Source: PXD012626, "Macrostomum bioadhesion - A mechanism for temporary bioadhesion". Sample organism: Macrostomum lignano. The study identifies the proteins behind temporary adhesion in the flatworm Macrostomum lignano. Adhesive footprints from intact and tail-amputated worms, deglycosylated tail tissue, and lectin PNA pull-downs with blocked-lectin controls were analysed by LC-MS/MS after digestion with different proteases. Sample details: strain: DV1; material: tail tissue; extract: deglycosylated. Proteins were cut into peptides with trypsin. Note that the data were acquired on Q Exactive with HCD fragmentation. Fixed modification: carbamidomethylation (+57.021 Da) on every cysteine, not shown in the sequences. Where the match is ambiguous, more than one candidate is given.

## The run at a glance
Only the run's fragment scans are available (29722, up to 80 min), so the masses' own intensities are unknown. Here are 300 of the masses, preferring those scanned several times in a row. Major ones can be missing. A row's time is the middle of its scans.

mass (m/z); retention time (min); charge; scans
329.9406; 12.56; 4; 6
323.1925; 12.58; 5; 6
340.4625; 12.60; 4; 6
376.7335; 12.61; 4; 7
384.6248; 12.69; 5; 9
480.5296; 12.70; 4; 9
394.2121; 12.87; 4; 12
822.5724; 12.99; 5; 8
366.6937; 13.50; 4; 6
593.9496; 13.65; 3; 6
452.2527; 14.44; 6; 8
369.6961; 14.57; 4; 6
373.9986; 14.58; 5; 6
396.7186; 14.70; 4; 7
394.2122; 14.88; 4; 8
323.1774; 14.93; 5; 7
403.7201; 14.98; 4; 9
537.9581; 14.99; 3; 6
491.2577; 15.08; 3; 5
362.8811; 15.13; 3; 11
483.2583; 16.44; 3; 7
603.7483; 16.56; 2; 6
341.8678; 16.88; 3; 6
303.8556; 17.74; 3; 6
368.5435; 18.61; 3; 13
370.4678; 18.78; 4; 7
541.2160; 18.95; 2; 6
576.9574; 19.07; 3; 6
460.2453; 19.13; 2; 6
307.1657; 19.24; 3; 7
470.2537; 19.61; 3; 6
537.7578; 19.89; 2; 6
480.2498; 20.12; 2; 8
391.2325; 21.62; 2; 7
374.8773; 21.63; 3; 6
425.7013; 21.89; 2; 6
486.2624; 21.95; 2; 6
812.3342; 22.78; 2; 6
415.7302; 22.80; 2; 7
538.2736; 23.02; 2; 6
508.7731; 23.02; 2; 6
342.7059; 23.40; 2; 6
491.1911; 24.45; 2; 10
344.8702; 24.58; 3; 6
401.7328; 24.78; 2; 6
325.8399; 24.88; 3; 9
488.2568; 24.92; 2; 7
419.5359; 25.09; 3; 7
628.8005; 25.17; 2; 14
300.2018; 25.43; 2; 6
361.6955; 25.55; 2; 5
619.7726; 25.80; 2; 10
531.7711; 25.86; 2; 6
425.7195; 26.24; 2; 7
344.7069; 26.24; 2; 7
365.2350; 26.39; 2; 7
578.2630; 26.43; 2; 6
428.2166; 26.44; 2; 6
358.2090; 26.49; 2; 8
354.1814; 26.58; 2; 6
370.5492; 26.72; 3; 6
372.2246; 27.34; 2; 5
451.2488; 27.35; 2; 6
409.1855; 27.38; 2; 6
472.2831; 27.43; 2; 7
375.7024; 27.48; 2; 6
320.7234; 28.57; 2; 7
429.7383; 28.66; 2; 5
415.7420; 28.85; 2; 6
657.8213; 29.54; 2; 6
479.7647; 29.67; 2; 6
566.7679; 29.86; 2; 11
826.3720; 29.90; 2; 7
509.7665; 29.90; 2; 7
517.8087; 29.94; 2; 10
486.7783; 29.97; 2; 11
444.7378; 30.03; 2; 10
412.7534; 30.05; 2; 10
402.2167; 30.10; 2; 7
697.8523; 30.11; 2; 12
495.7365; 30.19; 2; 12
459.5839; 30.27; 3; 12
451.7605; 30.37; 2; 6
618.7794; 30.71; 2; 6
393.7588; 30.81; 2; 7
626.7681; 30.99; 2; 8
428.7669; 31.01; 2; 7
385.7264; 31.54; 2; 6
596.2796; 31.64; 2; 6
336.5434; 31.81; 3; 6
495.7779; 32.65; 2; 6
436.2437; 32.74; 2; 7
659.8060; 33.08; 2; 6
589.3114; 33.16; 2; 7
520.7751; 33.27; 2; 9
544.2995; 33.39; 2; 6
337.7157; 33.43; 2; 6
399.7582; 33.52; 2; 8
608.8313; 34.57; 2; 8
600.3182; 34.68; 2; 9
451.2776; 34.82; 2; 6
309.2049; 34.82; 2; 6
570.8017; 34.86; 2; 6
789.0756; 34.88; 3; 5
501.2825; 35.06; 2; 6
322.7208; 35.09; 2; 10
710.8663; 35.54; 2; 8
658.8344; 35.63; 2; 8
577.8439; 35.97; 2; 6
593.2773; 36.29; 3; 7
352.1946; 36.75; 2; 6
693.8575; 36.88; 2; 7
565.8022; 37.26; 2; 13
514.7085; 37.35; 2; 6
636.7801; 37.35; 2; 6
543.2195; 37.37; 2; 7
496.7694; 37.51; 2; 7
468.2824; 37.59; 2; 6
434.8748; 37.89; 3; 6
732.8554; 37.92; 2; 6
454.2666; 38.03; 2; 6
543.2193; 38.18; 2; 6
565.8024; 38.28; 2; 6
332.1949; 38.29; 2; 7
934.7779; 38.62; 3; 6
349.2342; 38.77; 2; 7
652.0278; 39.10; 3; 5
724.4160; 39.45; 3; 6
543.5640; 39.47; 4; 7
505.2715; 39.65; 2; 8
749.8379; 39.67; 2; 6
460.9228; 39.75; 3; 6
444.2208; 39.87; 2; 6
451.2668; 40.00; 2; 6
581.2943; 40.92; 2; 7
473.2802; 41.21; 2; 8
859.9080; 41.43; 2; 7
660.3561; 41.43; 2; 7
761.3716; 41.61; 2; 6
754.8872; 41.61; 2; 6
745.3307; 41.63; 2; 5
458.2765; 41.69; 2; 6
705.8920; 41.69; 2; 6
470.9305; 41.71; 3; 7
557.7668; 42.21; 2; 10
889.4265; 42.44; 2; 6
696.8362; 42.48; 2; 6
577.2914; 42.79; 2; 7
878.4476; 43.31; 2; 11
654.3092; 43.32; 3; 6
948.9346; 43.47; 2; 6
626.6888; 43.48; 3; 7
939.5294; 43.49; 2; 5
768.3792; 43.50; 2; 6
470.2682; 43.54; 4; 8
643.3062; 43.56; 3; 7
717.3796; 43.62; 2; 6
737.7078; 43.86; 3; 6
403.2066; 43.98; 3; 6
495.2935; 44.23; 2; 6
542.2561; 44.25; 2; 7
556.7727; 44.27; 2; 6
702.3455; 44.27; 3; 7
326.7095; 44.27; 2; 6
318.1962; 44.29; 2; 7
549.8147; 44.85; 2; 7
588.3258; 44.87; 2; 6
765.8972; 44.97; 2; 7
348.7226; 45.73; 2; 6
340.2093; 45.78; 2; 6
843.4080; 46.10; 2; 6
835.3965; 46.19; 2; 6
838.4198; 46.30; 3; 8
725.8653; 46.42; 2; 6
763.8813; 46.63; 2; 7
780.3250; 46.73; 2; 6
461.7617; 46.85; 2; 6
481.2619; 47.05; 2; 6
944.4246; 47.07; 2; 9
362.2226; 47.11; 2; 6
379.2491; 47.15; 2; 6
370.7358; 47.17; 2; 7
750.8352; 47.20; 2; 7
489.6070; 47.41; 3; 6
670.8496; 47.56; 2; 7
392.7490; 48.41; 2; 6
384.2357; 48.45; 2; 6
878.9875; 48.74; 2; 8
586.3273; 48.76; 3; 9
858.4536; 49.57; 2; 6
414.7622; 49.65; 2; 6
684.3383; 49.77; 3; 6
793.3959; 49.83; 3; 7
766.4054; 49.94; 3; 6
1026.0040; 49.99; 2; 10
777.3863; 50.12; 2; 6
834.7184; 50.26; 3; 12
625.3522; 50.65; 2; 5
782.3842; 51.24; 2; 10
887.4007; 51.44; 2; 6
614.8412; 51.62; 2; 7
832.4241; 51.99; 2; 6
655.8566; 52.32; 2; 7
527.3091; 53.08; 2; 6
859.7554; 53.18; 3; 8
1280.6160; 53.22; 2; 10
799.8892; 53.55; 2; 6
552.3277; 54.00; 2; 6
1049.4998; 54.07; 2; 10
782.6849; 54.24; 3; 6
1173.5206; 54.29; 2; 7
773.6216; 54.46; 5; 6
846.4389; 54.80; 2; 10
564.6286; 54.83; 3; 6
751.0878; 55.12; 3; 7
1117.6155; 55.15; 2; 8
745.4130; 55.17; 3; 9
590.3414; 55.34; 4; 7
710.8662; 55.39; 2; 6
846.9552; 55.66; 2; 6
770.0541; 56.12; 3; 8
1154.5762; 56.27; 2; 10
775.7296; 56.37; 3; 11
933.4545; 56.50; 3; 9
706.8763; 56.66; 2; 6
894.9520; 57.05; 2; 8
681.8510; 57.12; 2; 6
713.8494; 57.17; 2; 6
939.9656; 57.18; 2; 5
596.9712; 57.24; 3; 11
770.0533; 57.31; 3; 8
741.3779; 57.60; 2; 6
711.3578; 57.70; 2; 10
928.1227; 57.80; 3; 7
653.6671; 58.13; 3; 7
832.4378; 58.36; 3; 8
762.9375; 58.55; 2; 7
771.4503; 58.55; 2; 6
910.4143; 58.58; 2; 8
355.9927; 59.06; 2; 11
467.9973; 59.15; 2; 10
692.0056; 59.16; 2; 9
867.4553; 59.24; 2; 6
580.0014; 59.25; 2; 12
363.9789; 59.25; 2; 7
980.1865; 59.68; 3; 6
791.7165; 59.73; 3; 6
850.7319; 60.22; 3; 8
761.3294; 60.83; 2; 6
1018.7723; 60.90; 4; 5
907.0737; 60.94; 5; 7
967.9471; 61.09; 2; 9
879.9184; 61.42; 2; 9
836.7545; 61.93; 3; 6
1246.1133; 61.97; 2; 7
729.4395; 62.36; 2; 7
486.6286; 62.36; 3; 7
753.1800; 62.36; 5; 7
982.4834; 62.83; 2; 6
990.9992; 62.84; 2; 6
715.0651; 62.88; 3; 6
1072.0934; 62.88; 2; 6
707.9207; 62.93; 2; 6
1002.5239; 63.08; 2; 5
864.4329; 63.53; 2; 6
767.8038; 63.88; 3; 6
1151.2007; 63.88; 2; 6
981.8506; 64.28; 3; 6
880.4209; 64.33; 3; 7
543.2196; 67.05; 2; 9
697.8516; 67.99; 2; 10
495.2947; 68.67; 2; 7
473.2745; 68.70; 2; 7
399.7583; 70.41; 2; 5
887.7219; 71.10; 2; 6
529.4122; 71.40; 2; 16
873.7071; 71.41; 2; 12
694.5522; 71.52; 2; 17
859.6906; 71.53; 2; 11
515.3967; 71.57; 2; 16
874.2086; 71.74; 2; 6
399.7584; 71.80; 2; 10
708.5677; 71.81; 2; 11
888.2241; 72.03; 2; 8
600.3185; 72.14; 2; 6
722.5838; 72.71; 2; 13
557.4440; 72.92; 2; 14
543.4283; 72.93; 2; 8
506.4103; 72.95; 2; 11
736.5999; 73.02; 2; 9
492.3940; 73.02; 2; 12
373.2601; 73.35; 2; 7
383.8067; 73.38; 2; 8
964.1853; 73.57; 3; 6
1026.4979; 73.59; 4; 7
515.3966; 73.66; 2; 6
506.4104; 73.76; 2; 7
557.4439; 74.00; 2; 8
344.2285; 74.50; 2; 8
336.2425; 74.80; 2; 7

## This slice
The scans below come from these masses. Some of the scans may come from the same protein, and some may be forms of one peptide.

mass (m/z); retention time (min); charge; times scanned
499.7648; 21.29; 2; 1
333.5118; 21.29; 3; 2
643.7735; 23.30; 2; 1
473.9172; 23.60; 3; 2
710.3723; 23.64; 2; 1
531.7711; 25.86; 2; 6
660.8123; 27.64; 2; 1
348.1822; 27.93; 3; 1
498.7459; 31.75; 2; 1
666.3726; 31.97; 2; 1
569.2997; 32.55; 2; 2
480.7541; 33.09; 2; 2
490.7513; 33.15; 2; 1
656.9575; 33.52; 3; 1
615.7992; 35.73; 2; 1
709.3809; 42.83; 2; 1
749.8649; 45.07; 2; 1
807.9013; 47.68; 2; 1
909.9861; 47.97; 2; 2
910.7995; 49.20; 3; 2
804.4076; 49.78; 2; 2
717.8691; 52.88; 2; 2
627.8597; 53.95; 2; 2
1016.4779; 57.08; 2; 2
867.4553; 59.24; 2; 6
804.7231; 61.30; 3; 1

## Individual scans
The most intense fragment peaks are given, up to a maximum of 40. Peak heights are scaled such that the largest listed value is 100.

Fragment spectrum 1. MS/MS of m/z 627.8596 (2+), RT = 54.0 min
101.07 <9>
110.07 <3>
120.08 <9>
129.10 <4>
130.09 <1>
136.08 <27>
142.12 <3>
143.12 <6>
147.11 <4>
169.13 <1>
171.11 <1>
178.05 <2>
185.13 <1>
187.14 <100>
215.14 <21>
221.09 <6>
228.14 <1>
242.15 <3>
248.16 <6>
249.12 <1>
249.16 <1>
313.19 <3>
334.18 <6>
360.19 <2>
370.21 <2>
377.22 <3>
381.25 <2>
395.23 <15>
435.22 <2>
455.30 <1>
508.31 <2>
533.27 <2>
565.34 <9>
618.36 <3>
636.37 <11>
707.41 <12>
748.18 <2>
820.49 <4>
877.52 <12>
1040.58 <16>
Peptide: TIYGLAAGIFTK, probability 99%
From: Aldehyde dehydrogenase, mitochondrial (A0A1I8H9Q9)
Fragment ions: 120.08 immonium F, 129.10 y1-18, 130.09 y1-17, 136.08 immonium Y, 143.12 int. GL-28, 147.11 y1, 171.11 int. GL, 185.13 int. LA, 187.14 a2, 215.14 b2, 221.09 int. YG, 242.15 int. GLA, 248.16 y2, 249.12 int. FT, 313.19 int. GLAA, 334.18 int. IYG, 360.19 b3-18, 377.22 y3-18, 395.23 y3, 435.22 b4, 508.31 y4, 565.34 y5, 618.36 y6-18, 636.37 y6, 707.41 y7, 820.49 y8, 877.52 y9, 1040.58 y10

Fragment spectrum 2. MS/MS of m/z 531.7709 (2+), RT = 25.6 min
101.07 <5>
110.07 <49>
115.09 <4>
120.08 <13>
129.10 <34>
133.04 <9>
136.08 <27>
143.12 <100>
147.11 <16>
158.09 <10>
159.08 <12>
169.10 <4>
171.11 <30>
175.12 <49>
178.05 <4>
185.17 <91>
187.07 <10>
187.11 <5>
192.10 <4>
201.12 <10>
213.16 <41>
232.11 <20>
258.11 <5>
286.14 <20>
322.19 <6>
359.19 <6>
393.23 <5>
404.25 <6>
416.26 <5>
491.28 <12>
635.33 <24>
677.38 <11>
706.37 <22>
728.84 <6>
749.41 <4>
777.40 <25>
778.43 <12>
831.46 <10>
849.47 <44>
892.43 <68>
Peptide: AVDAANQAFR, probability 99%
From: Aldehyde dehydrogenase, mitochondrial (A0A1I8H9Q9)
Fragment ions: 101.07 immonium Q, 120.08 immonium F, 143.12 a2, 158.09 y1-17, 159.08 int. DA-28, 171.11 b2, 175.12 y1, 187.07 int. DA, 258.11 int. DAA, 286.14 b3, 322.19 y2, 393.23 y3, 635.33 y5, 706.37 y6, 777.40 y7, 892.43 y8

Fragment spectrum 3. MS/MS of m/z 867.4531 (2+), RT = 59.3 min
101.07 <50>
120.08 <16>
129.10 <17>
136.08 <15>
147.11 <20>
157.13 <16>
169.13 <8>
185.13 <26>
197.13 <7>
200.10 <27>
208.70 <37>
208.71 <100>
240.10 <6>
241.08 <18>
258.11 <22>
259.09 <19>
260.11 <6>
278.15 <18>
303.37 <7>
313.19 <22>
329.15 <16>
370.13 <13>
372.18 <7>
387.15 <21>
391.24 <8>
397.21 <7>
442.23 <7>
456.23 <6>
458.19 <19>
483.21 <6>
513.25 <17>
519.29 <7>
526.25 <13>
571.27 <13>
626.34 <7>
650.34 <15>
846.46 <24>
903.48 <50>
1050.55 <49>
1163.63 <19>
Peptide: IAQEEIFGPVMQIMK, probability 99%
From: Aldehyde dehydrogenase, mitochondrial (A0A1I8H9Q9)
Fragment ions: 101.07 immonium Q, 120.08 immonium F, 129.10 y1-18, 147.11 y1, 157.13 a2, 185.13 b2, 278.15 y2, 313.19 b3, 329.15 int. AQE, 372.18 int. EEI, 387.15 int. QEE, 391.24 y3, 442.23 b4, 456.23 int. PVMQ, 458.19 int. AQEE, 519.29 y4, 571.27 b5, 650.34 y5, 846.46 y7, 903.48 y8, 1050.55 y9, 1163.63 y10

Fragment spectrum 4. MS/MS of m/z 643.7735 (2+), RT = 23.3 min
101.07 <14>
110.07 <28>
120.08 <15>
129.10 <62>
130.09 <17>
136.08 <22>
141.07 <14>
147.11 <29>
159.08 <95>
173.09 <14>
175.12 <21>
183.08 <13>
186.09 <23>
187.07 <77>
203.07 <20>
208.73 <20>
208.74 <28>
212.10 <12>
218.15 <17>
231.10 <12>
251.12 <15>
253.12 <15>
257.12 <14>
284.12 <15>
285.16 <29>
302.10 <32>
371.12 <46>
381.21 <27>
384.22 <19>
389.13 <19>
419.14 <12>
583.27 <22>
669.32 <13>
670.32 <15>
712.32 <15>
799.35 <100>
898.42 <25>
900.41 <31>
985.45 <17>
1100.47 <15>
Peptide: DADSVSESDYAK, probability 99%
From: BAR domain-containing protein (A0A1I8H571)
Fragment ions: 129.10 y1-18, 130.09 y1-17, 136.08 immonium Y, 147.11 y1, 159.08 a2, 187.07 b2, 203.07 int. DS, 218.15 y2, 302.10 b3, 371.12 b4-18, 381.21 y3, 389.13 b4, 419.14 int. SESD, 583.27 y5, 712.32 y6, 799.35 y7, 898.42 y8, 985.45 y9, 1100.47 y10

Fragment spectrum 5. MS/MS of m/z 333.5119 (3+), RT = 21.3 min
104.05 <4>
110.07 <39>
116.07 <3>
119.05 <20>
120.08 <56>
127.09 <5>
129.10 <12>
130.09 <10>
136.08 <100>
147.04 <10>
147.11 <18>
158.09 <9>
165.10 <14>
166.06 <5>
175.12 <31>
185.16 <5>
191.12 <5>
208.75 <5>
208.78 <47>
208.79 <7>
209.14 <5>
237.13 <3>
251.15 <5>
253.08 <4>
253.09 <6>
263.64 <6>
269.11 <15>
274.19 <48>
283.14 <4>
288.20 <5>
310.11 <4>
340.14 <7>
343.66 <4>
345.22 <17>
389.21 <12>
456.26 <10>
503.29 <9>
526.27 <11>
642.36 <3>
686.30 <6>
Peptide: AMHVSQGLR, probability 70%; or anything else, probability 30%
From: Aldehyde dehydrogenase, mitochondrial (A0A1I8H9Q9), if the peptide is right
Fragment ions: 104.05 immonium M, 110.07 immonium H, 158.09 y1-17, 175.12 y1, 288.20 y2, 340.14 b3, 345.22 y3, 456.26 y4-17, 642.36 y6-17

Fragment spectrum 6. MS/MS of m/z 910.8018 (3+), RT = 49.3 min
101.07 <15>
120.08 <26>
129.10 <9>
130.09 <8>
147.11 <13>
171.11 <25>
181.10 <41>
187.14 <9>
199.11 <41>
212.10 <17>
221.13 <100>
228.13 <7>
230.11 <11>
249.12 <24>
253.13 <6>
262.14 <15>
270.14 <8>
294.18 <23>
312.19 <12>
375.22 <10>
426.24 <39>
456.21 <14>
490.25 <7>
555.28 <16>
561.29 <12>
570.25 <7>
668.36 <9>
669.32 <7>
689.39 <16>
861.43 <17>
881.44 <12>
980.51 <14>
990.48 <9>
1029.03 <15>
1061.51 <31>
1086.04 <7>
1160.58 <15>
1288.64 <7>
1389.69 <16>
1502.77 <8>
Peptide: TFPTINPATGEVITQVAEGDKADIDK, probability 99%
From: Aldehyde dehydrogenase, mitochondrial (A0A1I8H9Q9)
Fragment ions: 101.07 immonium Q, 120.08 immonium F, 129.10 y1-18, 130.09 y1-17, 147.11 y1, 171.11 int. VA, 181.10 int. PT-18, 199.11 int. PT, 212.10 int. NP, 221.13 a2, 228.13 int. IN, 230.11 int. TQ, 249.12 b2, 262.14 y2, 270.14 int. PAT, 294.18 int. PTI-18, 312.19 int. PTI, 375.22 y3, 426.24 int. PTIN, 456.21 int. PATGE, 490.25 y4, 555.28 int. PATGEV, 561.29 y5, 689.39 y6, 861.43 y8, 990.48 y9, 1029.03 y20^2+, 1061.51 y10, 1086.04 y21^2+, 1160.58 y11, 1288.64 y12, 1389.69 y13, 1502.77 y14

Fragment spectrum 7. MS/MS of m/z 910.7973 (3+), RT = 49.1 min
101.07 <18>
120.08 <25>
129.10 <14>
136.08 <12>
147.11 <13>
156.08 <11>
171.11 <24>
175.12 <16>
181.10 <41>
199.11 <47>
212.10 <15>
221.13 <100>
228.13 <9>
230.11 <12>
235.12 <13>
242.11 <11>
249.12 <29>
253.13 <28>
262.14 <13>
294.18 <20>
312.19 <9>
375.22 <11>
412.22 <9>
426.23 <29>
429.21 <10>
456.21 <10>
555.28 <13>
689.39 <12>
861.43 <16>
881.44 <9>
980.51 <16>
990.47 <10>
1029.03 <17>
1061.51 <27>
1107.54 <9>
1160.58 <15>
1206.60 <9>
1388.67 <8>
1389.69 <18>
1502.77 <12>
Same precursor as scan 6 and at about the same time. Shared peaks include that scan's y6, y8, y9, y10, y11, y13, y14 and y20^2+.
Peptide: TFPTINPATGEVITQVAEGDKADIDK, probability 99%
From: Aldehyde dehydrogenase, mitochondrial (A0A1I8H9Q9)
Fragment ions: 101.07 immonium Q, 120.08 immonium F, 129.10 y1-18, 147.11 y1, 171.11 int. VA, 181.10 int. PT-18, 199.11 int. PT, 212.10 int. NP, 221.13 a2, 228.13 int. IN, 230.11 int. TQ, 249.12 b2, 262.14 y2, 294.18 int. PTI-18, 312.19 int. PTI, 375.22 y3, 426.23 int. PTIN, 429.21 b4-18, 456.21 int. PATGE, 555.28 int. PATGEV, 689.39 y6, 861.43 y8, 990.47 y9, 1029.03 y20^2+, 1061.51 y10, 1160.58 y11, 1389.69 y13, 1502.77 y14

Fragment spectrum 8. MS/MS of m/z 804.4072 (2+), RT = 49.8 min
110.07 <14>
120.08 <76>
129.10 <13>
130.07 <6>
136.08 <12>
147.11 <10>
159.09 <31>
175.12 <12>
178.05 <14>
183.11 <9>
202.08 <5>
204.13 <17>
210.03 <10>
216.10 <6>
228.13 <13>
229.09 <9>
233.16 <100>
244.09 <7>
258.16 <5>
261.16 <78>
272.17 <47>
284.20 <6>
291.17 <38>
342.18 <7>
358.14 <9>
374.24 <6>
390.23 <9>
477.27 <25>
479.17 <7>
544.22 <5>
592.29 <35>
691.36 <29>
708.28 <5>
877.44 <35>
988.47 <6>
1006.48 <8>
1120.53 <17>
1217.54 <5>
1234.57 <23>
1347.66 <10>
Peptide: LFINNEWVDSVSGK, probability 99%
From: Aldehyde dehydrogenase, mitochondrial (A0A1I8H9Q9)
Fragment ions: 120.08 immonium F, 129.10 y1-18, 147.11 y1, 159.09 immonium W, 204.13 y2, 216.10 int. NE-28, 228.13 int. IN, 229.09 int. NN, 233.16 a2, 244.09 int. NE, 261.16 b2, 291.17 y3, 342.18 int. INN, 358.14 int. NNE, 374.24 b3, 390.23 y4, 477.27 y5, 544.22 int. NNEW, 592.29 y6, 691.36 y7, 877.44 y8, 988.47 y9-18, 1006.48 y9, 1120.53 y10, 1217.54 y11-17, 1234.57 y11, 1347.66 y12

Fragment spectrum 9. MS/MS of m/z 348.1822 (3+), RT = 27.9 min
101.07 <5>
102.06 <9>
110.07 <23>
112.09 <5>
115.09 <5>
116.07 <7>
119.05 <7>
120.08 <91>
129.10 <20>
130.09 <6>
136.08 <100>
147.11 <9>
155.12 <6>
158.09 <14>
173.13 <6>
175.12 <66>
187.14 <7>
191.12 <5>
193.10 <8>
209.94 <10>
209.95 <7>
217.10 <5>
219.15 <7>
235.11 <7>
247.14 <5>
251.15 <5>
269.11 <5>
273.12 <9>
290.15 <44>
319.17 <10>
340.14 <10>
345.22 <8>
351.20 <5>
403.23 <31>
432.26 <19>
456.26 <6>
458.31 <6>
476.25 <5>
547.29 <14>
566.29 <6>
Peptide: AMHVMQGLR, probability 30%; or KFAEYIDR with an M+1 precursor, probability 25%; or anything else, probability 45%
From: a variant or close relative of Aldehyde dehydrogenase, mitochondrial (A0A1I8H9Q9), if the peptide is right
Fragment ions (top candidate): 101.07 immonium Q, 110.07 immonium H, 112.09 immonium R-17, 158.09 y1-17, 175.12 y1, 340.14 b3, 345.22 y3, 456.26 y4-17

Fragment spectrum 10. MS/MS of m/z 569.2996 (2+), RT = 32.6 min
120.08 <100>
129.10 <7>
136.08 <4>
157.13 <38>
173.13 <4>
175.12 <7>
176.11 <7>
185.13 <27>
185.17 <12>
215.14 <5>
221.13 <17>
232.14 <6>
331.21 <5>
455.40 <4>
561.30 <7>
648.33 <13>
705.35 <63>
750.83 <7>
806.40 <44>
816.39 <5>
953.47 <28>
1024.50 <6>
Peptide: LAFTGSTEVGR, probability 70%; or IAFTGSTEVGR, probability 30%
From: Aldehyde dehydrogenase, mitochondrial (A0A1I8H9Q9)
Fragment ions (top candidate): 120.08 immonium F, 157.13 a2, 175.12 y1, 185.13 b2, 232.14 y2, 331.21 y3, 561.30 y5, 648.33 y6, 705.35 y7, 806.40 y8, 953.47 y9, 1024.50 y10

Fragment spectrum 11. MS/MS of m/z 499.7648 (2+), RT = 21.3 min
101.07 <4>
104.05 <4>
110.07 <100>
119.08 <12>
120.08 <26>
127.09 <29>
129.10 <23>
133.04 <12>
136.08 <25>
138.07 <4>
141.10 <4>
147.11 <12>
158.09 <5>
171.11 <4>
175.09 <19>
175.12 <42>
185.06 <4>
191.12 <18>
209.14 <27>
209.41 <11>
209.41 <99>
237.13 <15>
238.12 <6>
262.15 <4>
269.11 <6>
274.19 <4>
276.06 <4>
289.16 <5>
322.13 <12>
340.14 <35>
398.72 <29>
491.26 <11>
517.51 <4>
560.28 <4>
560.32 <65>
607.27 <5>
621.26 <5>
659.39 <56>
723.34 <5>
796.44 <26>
Peptide: AMHVSQGLR, probability 80%; or anything else, probability 20%
From: Aldehyde dehydrogenase, mitochondrial (A0A1I8H9Q9), if the peptide is right
Fragment ions: 101.07 immonium Q, 104.05 immonium M, 110.07 immonium H, 158.09 y1-17, 171.11 int. GL, 175.09 a2, 175.12 y1, 209.14 int. HV-28, 237.13 int. HV, 269.11 int. MH, 322.13 b3-18, 340.14 b3, 398.72 y7^2+, 491.26 precursor-17^2+, 560.32 y5, 659.39 y6, 796.44 y7

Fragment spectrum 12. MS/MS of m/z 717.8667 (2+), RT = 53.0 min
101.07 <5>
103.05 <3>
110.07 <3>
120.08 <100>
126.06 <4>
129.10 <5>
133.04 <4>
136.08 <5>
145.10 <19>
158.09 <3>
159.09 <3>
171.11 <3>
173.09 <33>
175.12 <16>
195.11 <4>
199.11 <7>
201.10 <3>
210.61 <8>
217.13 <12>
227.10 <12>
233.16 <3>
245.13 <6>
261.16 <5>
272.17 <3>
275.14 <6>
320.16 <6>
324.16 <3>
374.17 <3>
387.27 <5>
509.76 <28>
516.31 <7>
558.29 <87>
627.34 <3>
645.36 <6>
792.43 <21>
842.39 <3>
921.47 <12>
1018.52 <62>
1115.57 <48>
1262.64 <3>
Peptide: TAFPPEFEELVR, probability 99%
From: BAR domain-containing protein (A0A1I8H571)
Fragment ions: 120.08 immonium F, 145.10 a2, 158.09 y1-17, 173.09 b2, 175.12 y1, 195.11 int. PP, 199.11 int. PE-28, 217.13 int. FP-28, 227.10 int. PE, 245.13 int. FP, 320.16 b3, 324.16 int. PPE, 374.17 int. PEF, 387.27 y3, 509.76 y8^2+, 516.31 y4, 558.29 y9^2+, 627.34 y5-18, 645.36 y5, 792.43 y6, 921.47 y7, 1018.52 y8, 1115.57 y9, 1262.64 y10

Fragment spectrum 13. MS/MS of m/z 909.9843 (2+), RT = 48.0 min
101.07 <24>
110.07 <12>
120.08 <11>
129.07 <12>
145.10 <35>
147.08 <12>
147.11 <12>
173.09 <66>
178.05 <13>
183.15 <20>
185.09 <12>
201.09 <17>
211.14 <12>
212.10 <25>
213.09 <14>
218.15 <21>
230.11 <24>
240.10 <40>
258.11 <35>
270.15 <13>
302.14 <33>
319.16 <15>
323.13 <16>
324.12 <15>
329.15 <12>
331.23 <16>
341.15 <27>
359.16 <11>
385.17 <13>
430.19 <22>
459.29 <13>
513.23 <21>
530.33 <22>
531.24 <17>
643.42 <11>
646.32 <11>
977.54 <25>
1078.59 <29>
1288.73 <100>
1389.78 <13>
Peptide: TAEQTPLTGNYLAQLAK, probability 99%
From: Aldehyde dehydrogenase, mitochondrial (A0A1I8H9Q9)
Fragment ions: 101.07 immonium Q, 145.10 a2, 147.11 y1, 173.09 b2, 183.15 int. PL-28, 201.09 int. AE, 211.14 int. PL, 212.10 int. QT-18, 218.15 y2, 230.11 int. QT, 240.10 int. EQ-18, 258.11 int. EQ, 302.14 b3, 329.15 int. AEQ, 331.23 y3, 341.15 int. EQT-18, 359.16 int. EQT, 430.19 b4, 459.29 y4, 513.23 b5-18, 530.33 y5, 531.24 b5, 643.42 y6, 646.32 int. PLTGNY, 977.54 y9, 1078.59 y10, 1288.73 y12, 1389.78 y13

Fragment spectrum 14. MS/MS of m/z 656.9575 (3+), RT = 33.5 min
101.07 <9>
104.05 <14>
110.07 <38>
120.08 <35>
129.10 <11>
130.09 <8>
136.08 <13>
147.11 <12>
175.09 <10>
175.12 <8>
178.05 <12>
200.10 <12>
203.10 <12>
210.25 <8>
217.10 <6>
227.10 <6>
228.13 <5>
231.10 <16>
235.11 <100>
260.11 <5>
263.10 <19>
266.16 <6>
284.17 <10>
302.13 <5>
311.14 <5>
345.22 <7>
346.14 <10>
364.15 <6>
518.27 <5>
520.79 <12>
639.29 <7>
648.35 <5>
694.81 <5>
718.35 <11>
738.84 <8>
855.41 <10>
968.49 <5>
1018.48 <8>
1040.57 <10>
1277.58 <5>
Peptide: DFTEAQMQYHAESFHK, probability 99%
From: BAR domain-containing protein (A0A1I8H571)
Fragment ions: 101.07 immonium Q, 104.05 immonium M, 110.07 immonium H, 120.08 immonium F, 129.10 y1-18, 130.09 y1-17, 136.08 immonium Y, 147.11 y1, 200.10 int. AQ, 203.10 int. TE-28, 231.10 int. TE, 235.11 a2, 260.11 int. QM, 263.10 b2, 266.16 y2-18, 284.17 y2, 302.13 int. TEA, 346.14 b3-18, 364.15 b3, 518.27 y4, 639.29 y10^2+, 694.81 y11-17^2+, 718.35 y6, 738.84 y12^2+, 855.41 y7, 1018.48 y8, 1277.58 y10

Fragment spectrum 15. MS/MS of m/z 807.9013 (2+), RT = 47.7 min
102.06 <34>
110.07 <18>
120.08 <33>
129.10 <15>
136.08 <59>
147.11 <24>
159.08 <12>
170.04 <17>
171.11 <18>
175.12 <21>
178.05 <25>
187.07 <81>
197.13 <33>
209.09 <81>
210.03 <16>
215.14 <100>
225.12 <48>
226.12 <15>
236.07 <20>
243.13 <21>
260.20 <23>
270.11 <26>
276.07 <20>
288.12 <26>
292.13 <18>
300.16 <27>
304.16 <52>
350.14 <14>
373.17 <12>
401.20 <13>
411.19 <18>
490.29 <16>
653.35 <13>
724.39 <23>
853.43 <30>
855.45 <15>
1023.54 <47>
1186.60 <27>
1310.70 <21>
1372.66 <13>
Peptide: ELGEYGLEAYTEIK, probability 99%
From: Aldehyde dehydrogenase, mitochondrial (A0A1I8H9Q9)
Fragment ions: 102.06 a1, 129.10 y1-18, 136.08 immonium Y, 147.11 y1, 159.08 int. GE-28, 171.11 int. LG, 187.07 int. GE, 215.14 a2, 225.12 b2-18, 243.13 b2, 260.20 y2, 300.16 b3, 350.14 int. GEY, 411.19 b4-18, 490.29 y4, 653.35 y5, 724.39 y6, 853.43 y7, 1023.54 y9, 1186.60 y10, 1372.66 y12

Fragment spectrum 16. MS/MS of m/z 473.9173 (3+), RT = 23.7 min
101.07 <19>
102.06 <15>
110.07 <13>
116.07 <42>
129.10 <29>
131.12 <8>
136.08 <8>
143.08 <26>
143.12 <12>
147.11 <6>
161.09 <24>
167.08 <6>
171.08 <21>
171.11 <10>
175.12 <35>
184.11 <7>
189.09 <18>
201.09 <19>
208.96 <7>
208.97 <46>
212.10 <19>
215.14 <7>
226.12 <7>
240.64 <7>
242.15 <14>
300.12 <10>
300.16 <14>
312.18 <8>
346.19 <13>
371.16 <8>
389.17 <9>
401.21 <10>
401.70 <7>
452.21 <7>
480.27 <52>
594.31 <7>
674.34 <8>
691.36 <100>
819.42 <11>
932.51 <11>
Peptide: STEAVLQPNPAHR, probability 99%
From: BAR domain-containing protein (A0A1I8H571)
Fragment ions: 101.07 immonium Q, 102.06 immonium E, 110.07 immonium H, 143.12 int. AV-28, 161.09 a2, 171.08 b2-18, 171.11 int. AV, 175.12 y1, 184.11 int. PN-28, 189.09 b2, 201.09 int. EA, 212.10 int. PN, 226.12 int. QP, 240.64 y4^2+, 242.15 int. LQ, 300.12 b3-18, 300.16 int. EAV, 312.18 y2, 346.19 y6^2+, 371.16 b4-18, 389.17 b4, 401.70 y7-17^2+, 480.27 y4, 594.31 y5, 674.34 y6-17, 691.36 y6, 819.42 y7, 932.51 y8

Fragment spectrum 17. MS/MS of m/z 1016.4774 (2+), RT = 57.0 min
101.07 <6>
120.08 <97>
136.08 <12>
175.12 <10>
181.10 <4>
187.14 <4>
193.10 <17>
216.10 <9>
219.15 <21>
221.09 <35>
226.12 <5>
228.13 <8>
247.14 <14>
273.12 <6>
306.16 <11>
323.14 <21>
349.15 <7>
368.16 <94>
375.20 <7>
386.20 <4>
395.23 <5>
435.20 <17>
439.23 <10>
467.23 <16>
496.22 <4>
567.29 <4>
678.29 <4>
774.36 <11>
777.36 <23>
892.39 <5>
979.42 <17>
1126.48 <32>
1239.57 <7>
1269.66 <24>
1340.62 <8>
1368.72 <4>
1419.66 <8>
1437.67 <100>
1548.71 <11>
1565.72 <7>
Peptide: GYFVQPTIFSDVQDEMR, probability 99%
From: Aldehyde dehydrogenase, mitochondrial (A0A1I8H9Q9)
Fragment ions: 101.07 immonium Q, 120.08 immonium F, 136.08 immonium Y, 175.12 y1, 193.10 a2, 219.15 int. FV-28, 221.09 b2, 226.12 int. QP, 228.13 int. VQ, 247.14 int. FV, 306.16 y2, 368.16 b3, 375.20 int. FVQ, 435.20 y3, 439.23 a4, 467.23 b4, 678.29 y5, 774.36 y13-18^2+, 777.36 y6, 892.39 y7, 979.42 y8, 1126.48 y9, 1239.57 y10, 1340.62 y11, 1419.66 y12-18, 1437.67 y12, 1548.71 y13-17, 1565.72 y13

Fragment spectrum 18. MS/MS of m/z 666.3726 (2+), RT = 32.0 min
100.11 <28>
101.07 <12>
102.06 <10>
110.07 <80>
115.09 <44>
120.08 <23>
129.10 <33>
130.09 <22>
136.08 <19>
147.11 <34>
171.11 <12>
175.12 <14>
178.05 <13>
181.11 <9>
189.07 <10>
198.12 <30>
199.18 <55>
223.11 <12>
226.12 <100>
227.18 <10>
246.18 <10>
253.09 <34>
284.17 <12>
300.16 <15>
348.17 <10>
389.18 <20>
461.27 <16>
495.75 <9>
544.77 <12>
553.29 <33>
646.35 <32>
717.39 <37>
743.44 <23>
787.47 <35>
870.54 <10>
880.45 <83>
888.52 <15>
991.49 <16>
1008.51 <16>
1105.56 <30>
Peptide: LIPQYAGQSNLK, probability 99%
From: Aldehyde dehydrogenase, mitochondrial (A0A1I8H9Q9)
Fragment ions: 101.07 immonium Q, 129.10 y1-18, 130.09 y1-17, 136.08 immonium Y, 147.11 y1, 198.12 int. PQ-28, 199.18 a2, 226.12 int. PQ, 227.18 b2, 389.18 int. PQY, 461.27 y4, 495.75 y9-18^2+, 544.77 y10-17^2+, 553.29 y10^2+, 646.35 y6, 717.39 y7, 880.45 y8, 991.49 y9-17, 1008.51 y9, 1105.56 y10

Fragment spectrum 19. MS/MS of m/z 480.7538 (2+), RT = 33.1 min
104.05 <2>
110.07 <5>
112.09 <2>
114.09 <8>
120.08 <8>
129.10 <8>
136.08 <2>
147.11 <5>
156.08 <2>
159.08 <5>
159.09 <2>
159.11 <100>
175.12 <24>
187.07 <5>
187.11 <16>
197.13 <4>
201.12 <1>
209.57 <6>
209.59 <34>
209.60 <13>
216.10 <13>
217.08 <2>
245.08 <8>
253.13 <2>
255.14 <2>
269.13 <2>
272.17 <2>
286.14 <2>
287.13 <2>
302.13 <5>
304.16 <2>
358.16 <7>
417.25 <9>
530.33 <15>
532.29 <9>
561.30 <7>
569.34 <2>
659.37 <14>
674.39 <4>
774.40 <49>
Peptide: SVDELIER, probability 99%
From: Aldehyde dehydrogenase, mitochondrial (A0A1I8H9Q9)
Fragment ions: 112.09 immonium R-17, 159.11 a2, 175.12 y1, 187.11 b2, 217.08 int. DE-28, 245.08 int. DE, 287.13 y2-17, 302.13 b3, 304.16 y2, 358.16 int. DEL, 417.25 y3, 530.33 y4, 659.37 y5, 774.40 y6

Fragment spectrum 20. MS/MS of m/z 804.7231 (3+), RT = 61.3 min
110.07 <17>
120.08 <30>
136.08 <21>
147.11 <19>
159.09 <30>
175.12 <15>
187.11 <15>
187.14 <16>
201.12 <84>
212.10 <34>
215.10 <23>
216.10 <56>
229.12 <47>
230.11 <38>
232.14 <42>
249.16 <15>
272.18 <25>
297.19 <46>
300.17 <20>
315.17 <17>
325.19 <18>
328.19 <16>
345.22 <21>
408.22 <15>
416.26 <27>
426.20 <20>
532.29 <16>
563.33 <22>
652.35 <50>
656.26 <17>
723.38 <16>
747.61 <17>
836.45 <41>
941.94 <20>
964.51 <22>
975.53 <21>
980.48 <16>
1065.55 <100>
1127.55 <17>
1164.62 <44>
Peptide: AGTIWINEFDHFDAAAPFGGFK with an M+1 precursor, probability 90%
From: Aldehyde dehydrogenase, mitochondrial (A0A1I8H9Q9)
Fragment ions: 110.07 immonium H, 120.08 immonium F, 147.11 y1, 159.09 immonium W, 212.10 b3-18, 230.11 b3, 325.19 b4-18, 408.22 y4, 652.35 y6, 723.38 y7, 941.94 y17^2+, 980.48 y10, 1127.55 y11

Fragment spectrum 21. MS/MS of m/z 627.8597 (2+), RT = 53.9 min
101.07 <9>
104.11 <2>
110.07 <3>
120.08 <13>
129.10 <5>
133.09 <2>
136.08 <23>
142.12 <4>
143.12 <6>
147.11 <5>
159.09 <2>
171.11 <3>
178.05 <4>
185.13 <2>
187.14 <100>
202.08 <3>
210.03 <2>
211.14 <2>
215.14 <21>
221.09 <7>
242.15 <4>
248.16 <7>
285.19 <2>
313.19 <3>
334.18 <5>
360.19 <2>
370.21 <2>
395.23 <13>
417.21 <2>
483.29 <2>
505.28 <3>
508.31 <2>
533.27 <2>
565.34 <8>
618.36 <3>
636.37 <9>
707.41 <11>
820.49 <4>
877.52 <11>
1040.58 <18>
The same precursor as scan 1 and at about the same time. Shared peaks include scan 1's y3, y4, y5, y6, y7, y8, y9 and y10.
Peptide: TIYGLAAGIFTK, probability 99%
From: Aldehyde dehydrogenase, mitochondrial (A0A1I8H9Q9)
Fragment ions: 120.08 immonium F, 129.10 y1-18, 136.08 immonium Y, 143.12 int. GL-28, 147.11 y1, 171.11 int. GL, 185.13 int. LA, 187.14 a2, 215.14 b2, 221.09 int. YG, 242.15 int. GLA, 248.16 y2, 313.19 int. GLAA, 334.18 int. IYG, 360.19 b3-18, 395.23 y3, 417.21 b4-18, 508.31 y4, 565.34 y5, 618.36 y6-18, 636.37 y6, 707.41 y7, 820.49 y8, 877.52 y9, 1040.58 y10

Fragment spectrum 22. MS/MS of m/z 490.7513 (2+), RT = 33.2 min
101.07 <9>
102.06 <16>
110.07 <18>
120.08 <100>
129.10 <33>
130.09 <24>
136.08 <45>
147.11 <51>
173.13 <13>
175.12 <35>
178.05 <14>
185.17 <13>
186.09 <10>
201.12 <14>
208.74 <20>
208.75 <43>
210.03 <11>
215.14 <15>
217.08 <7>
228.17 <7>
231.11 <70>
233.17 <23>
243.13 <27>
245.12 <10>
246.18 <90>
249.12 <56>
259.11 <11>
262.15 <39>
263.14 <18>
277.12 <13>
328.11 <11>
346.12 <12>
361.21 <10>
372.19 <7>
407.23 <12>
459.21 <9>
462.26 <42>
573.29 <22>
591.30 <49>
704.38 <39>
Peptide: EFLETDVK, probability 99%
From: BAR domain-containing protein (A0A1I8H571)
Fragment ions: 102.06 a1, 120.08 immonium F, 129.10 y1-18, 130.09 y1-17, 147.11 y1, 215.14 int. LE-28, 217.08 int. TD, 228.17 y2-18, 243.13 int. LE, 246.18 y2, 249.12 a2, 259.11 b2-18, 277.12 b2, 328.11 int. ETD-18, 346.12 int. ETD, 361.21 y3, 372.19 b3-18, 459.21 int. LETD, 462.26 y4, 573.29 y5-18, 591.30 y5, 704.38 y6

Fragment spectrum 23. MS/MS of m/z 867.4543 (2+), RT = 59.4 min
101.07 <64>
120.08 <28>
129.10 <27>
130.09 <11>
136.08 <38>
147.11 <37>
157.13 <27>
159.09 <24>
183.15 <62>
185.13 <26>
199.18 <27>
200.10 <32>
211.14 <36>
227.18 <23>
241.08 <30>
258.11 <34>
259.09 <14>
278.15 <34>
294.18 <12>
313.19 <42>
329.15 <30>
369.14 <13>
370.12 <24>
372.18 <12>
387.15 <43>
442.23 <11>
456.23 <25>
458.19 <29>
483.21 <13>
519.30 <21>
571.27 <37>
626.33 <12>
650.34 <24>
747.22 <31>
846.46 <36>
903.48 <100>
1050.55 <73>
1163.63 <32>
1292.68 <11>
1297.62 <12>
Same precursor as scan 3 and at about the same time. Recurring here: scan 3's y1, y2, y4, y5, y7, y8, y9 and y10.
Peptide: IAQEEIFGPVMQIMK, probability 99%
From: Aldehyde dehydrogenase, mitochondrial (A0A1I8H9Q9)
Fragment ions: 101.07 immonium Q, 120.08 immonium F, 129.10 y1-18, 130.09 y1-17, 147.11 y1, 157.13 a2, 185.13 b2, 200.10 int. AQ, 241.08 int. EE-18, 258.11 int. QE, 259.09 int. EE, 278.15 y2, 313.19 b3, 329.15 int. AQE, 369.14 int. QEE-18, 372.18 int. EEI, 387.15 int. QEE, 442.23 b4, 456.23 int. PVMQ, 458.19 int. AQEE, 519.30 y4, 571.27 b5, 650.34 y5, 846.46 y7, 903.48 y8, 1050.55 y9, 1163.63 y10, 1292.68 y11

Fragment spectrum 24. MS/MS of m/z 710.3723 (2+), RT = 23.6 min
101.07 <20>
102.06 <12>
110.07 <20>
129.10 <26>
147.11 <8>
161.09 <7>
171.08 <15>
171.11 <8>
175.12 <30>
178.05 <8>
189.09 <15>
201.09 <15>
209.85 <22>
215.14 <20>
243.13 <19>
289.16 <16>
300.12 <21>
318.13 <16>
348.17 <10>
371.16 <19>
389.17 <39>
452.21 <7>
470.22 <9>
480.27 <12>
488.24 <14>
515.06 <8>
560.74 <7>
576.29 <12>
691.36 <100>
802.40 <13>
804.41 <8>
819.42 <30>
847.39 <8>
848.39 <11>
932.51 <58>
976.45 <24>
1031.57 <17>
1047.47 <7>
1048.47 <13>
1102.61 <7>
The same neutral mass as scan 16, at another charge and at about the same time. Recurring here: scan 16's b2, b4, y1, y4, y6, y7 and y8.
Peptide: STEAVLQPNPAHR, probability 99%
From: BAR domain-containing protein (A0A1I8H571)
Fragment ions: 101.07 immonium Q, 102.06 immonium E, 110.07 immonium H, 161.09 a2, 171.08 b2-18, 171.11 int. AV, 175.12 y1, 189.09 b2, 201.09 int. EA, 300.12 b3-18, 318.13 b3, 371.16 b4-18, 389.17 b4, 470.22 b5-18, 480.27 y4, 488.24 b5, 691.36 y6, 802.40 y7-17, 819.42 y7, 932.51 y8, 1031.57 y9, 1102.61 y10

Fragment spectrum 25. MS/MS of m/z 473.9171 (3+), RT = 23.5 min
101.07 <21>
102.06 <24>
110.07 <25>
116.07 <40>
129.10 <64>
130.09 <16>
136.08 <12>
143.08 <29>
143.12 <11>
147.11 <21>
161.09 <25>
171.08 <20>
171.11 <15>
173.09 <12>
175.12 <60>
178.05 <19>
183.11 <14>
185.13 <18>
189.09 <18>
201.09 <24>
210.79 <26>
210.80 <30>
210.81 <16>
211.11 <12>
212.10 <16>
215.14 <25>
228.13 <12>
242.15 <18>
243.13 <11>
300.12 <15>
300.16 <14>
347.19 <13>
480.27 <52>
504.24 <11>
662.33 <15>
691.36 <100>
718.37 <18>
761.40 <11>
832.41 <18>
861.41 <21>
Same neutral mass as scan 24, at another charge and at about the same time. The peaks in common include that scan's b2, y1, y4 and y6.
Peptide: STEAVLQPNPAHR, probability 90%
From: BAR domain-containing protein (A0A1I8H571)
Fragment ions: 101.07 immonium Q, 102.06 immonium E, 110.07 immonium H, 161.09 a2, 171.08 b2-18, 175.12 y1, 189.09 b2, 300.12 b3-18, 300.16 int. EAV, 480.27 y4, 691.36 y6

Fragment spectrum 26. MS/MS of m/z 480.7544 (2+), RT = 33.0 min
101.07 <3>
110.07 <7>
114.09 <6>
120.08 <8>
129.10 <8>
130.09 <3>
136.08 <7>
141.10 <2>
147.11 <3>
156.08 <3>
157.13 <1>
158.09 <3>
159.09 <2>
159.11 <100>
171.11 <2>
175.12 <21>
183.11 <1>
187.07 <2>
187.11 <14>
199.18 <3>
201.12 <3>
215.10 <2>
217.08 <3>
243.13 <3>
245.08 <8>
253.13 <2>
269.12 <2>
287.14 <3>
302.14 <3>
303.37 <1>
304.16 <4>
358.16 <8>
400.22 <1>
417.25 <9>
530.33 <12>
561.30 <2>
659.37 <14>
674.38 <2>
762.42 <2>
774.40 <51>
Same precursor as scan 19 and at about the same time. Recurring here: that scan's b2, b3, y1, y2, y3, y4, y5 and y6.
Peptide: SVDELIER, probability 99%
From: Aldehyde dehydrogenase, mitochondrial (A0A1I8H9Q9)
Fragment ions: 158.09 y1-17, 159.11 a2, 175.12 y1, 187.11 b2, 215.10 int. VD, 217.08 int. DE-28, 243.13 int. EL, 245.08 int. DE, 287.14 y2-17, 302.14 b3, 304.16 y2, 358.16 int. DEL, 400.22 y3-17, 417.25 y3, 530.33 y4, 659.37 y5, 774.40 y6

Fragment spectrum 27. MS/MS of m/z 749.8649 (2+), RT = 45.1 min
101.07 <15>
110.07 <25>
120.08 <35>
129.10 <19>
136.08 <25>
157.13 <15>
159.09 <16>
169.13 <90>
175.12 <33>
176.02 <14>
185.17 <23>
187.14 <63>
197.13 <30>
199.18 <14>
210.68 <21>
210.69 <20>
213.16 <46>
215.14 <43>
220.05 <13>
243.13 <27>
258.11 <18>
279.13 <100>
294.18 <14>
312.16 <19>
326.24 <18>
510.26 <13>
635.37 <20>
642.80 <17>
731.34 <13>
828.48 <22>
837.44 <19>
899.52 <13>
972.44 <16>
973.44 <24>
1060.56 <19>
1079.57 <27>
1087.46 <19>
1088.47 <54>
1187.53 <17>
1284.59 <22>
Peptide: TIPVDGNAFCFTR with an M+1 precursor, probability 80%; or anything else, probability 20%
From: Aldehyde dehydrogenase, mitochondrial (A0A1I8H9Q9), if the peptide is right
Fragment ions: 120.08 immonium F, 175.12 y1, 187.14 a2, 197.13 b2-18, 215.14 b2, 294.18 b3-18, 312.16 int. PVD, 972.44 y8, 973.44 y8 iso1, 1087.46 y9, 1088.47 y9 iso1

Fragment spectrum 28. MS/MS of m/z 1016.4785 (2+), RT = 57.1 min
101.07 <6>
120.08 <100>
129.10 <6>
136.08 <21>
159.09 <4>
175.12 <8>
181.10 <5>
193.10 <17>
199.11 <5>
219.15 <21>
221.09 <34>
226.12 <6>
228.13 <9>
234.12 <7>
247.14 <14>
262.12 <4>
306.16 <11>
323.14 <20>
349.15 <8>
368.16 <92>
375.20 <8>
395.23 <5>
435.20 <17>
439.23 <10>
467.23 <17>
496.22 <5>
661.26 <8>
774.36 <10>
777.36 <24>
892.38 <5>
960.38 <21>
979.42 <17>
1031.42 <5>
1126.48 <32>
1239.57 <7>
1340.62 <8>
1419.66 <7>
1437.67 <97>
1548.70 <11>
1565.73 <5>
The same precursor as scan 17 and at about the same time. Shared peaks include that scan's y6, y7, y8, y9, y10, y11, y12 and y13.
Peptide: GYFVQPTIFSDVQDEMR, probability 99%
From: Aldehyde dehydrogenase, mitochondrial (A0A1I8H9Q9)
Fragment ions: 101.07 immonium Q, 120.08 immonium F, 136.08 immonium Y, 175.12 y1, 181.10 int. PT-18, 193.10 a2, 199.11 int. PT, 219.15 int. FV-28, 221.09 b2, 226.12 int. QP, 228.13 int. VQ, 247.14 int. FV, 306.16 y2, 368.16 b3, 375.20 int. FVQ, 435.20 y3, 439.23 a4, 467.23 b4, 661.26 y5-17, 774.36 y13-18^2+, 777.36 y6, 892.38 y7, 979.42 y8, 1126.48 y9, 1239.57 y10, 1340.62 y11, 1419.66 y12-18, 1437.67 y12, 1548.70 y13-17, 1565.73 y13

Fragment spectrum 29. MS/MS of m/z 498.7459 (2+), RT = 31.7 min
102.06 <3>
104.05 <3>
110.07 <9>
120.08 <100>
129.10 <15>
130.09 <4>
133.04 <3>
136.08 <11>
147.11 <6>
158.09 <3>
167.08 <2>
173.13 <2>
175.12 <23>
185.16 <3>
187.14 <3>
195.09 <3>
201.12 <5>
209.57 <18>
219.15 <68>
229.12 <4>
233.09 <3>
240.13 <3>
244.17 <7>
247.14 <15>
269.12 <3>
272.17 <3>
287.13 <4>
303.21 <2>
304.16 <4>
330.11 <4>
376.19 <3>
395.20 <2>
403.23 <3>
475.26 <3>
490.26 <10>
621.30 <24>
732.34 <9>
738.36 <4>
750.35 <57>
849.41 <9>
Peptide: FVEMSVER, probability 99%
From: Aldehyde dehydrogenase, mitochondrial (A0A1I8H9Q9)
Fragment ions: 102.06 immonium E, 104.05 immonium M, 120.08 immonium F, 158.09 y1-17, 175.12 y1, 201.12 int. VE-28, 219.15 a2, 229.12 int. VE, 247.14 b2, 287.13 y2-17, 304.16 y2, 376.19 b3, 403.23 y3, 490.26 y4, 621.30 y5, 732.34 y6-18, 750.35 y6, 849.41 y7

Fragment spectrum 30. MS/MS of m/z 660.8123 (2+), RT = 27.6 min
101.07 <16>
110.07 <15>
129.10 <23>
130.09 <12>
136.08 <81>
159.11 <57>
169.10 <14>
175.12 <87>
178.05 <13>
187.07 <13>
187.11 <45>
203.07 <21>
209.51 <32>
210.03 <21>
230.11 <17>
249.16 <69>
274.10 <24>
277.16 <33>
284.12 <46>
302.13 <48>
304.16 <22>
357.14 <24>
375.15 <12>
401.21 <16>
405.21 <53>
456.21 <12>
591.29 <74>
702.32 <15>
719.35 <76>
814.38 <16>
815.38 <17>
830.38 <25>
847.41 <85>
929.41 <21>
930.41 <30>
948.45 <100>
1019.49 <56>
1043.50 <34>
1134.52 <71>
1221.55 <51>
Peptide: VSDATQQWTER, probability 99%
From: BAR domain-containing protein (A0A1I8H571)
Fragment ions: 101.07 immonium Q, 159.11 a2, 169.10 b2-18, 175.12 y1, 187.07 int. DA, 187.11 b2, 203.07 int. SD, 230.11 int. TQ, 274.10 int. SDA, 284.12 b3-18, 302.13 b3, 304.16 y2, 375.15 int. SDAT, 405.21 y3, 456.21 b5-18, 591.29 y4, 702.32 y5-17, 719.35 y5, 830.38 y6-17, 847.41 y6, 948.45 y7, 1019.49 y8, 1134.52 y9, 1221.55 y10

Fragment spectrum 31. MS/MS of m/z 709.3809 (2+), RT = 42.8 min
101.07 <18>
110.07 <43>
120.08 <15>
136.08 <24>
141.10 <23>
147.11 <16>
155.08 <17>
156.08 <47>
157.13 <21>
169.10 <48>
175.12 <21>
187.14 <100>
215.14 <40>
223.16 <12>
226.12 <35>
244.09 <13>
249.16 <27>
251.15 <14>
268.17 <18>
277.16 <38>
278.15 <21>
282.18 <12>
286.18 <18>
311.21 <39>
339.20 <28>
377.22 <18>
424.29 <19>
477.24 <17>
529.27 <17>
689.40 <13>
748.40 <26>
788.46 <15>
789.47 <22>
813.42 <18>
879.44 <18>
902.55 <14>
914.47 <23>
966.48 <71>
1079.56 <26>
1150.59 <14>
Peptide: LGPALSMGNTVVMK, probability 99%
From: Aldehyde dehydrogenase, mitochondrial (A0A1I8H9Q9)
Fragment ions: 147.11 y1, 226.12 int. GPA, 268.17 b3, 278.15 y2, 282.18 int. PAL, 311.21 a4, 339.20 b4, 377.22 y3, 748.40 y7, 879.44 y8, 966.48 y9, 1079.56 y10, 1150.59 y11

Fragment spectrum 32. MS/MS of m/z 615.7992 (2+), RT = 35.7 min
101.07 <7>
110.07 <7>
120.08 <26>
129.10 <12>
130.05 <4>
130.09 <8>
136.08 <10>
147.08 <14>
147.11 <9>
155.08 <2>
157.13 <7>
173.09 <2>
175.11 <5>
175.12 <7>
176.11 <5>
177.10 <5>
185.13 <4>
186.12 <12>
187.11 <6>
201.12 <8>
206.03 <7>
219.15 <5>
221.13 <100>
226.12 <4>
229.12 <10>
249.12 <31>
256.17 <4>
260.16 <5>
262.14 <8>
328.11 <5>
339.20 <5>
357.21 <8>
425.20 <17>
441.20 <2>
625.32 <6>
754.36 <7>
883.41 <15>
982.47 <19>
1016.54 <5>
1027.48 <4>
Peptide: TFVEESIYDK, probability 99%
From: Aldehyde dehydrogenase, mitochondrial (A0A1I8H9Q9)
Fragment ions: 120.08 immonium F, 129.10 y1-18, 130.09 y1-17, 136.08 immonium Y, 147.11 y1, 201.12 int. SI, 221.13 a2, 229.12 int. VE, 249.12 b2, 262.14 y2, 425.20 y3, 625.32 y5, 754.36 y6, 883.41 y7, 982.47 y8

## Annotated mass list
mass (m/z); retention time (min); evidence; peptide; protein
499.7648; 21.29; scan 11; AMHVSQGLR (uncertain); Aldehyde dehydrogenase, mitochondrial (A0A1I8H9Q9), if the peptide is right
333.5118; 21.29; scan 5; AMHVSQGLR (uncertain); Aldehyde dehydrogenase, mitochondrial (A0A1I8H9Q9), if the peptide is right
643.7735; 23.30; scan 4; DADSVSESDYAK; BAR domain-containing protein (A0A1I8H571)
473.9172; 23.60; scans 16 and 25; STEAVLQPNPAHR; BAR domain-containing protein (A0A1I8H571)
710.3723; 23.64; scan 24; STEAVLQPNPAHR; BAR domain-containing protein (A0A1I8H571)
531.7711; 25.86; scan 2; AVDAANQAFR; Aldehyde dehydrogenase, mitochondrial (A0A1I8H9Q9)
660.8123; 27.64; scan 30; VSDATQQWTER; BAR domain-containing protein (A0A1I8H571)
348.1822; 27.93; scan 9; AMHVMQGLR (only a guess); a variant or close relative of Aldehyde dehydrogenase, mitochondrial (A0A1I8H9Q9), if the peptide is right
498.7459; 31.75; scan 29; FVEMSVER; Aldehyde dehydrogenase, mitochondrial (A0A1I8H9Q9)
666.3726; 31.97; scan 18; LIPQYAGQSNLK; Aldehyde dehydrogenase, mitochondrial (A0A1I8H9Q9)
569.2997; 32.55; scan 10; LAFTGSTEVGR (I or L uncertain); Aldehyde dehydrogenase, mitochondrial (A0A1I8H9Q9)
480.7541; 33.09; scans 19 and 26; SVDELIER; Aldehyde dehydrogenase, mitochondrial (A0A1I8H9Q9)
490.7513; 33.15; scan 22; EFLETDVK; BAR domain-containing protein (A0A1I8H571)
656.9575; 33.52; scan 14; DFTEAQMQYHAESFHK; BAR domain-containing protein (A0A1I8H571)
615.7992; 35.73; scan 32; TFVEESIYDK; Aldehyde dehydrogenase, mitochondrial (A0A1I8H9Q9)
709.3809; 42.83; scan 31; LGPALSMGNTVVMK; Aldehyde dehydrogenase, mitochondrial (A0A1I8H9Q9)
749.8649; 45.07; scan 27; TIPVDGNAFCFTR with an M+1 precursor (uncertain); Aldehyde dehydrogenase, mitochondrial (A0A1I8H9Q9), if the peptide is right
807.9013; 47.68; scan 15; ELGEYGLEAYTEIK; Aldehyde dehydrogenase, mitochondrial (A0A1I8H9Q9)
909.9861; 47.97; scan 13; TAEQTPLTGNYLAQLAK; Aldehyde dehydrogenase, mitochondrial (A0A1I8H9Q9)
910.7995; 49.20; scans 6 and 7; TFPTINPATGEVITQVAEGDKADIDK; Aldehyde dehydrogenase, mitochondrial (A0A1I8H9Q9)
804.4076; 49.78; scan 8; LFINNEWVDSVSGK; Aldehyde dehydrogenase, mitochondrial (A0A1I8H9Q9)
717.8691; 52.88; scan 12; TAFPPEFEELVR; BAR domain-containing protein (A0A1I8H571)
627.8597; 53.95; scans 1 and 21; TIYGLAAGIFTK; Aldehyde dehydrogenase, mitochondrial (A0A1I8H9Q9)
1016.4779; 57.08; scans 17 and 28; GYFVQPTIFSDVQDEMR; Aldehyde dehydrogenase, mitochondrial (A0A1I8H9Q9)
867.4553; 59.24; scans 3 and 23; IAQEEIFGPVMQIMK; Aldehyde dehydrogenase, mitochondrial (A0A1I8H9Q9)
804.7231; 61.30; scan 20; AGTIWINEFDHFDAAAPFGGFK with an M+1 precursor; Aldehyde dehydrogenase, mitochondrial (A0A1I8H9Q9)

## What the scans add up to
- Scans 1, 2, 3, 6, 7, 8, 10, 13, 15, 17, 18, 19, 20, 21, 23, 26, 28, 29, 31 and 32: 15 peptides of Aldehyde dehydrogenase, mitochondrial (A0A1I8H9Q9). These scans cover residues 278-327, 435-465, 497-519, 564-581, 634-665, 668-675, 679-690, 704-725 and 732-745 of its 756 residues. Scans 5, 9, 11 and 27 may belong here too.
- Scans 4, 12, 14, 16, 22, 24, 25 and 30: 6 peptides of BAR domain-containing protein (A0A1I8H571). These scans cover residues 31-53, 57-69, 144-151, 179-190 and 222-237 of its 248 residues.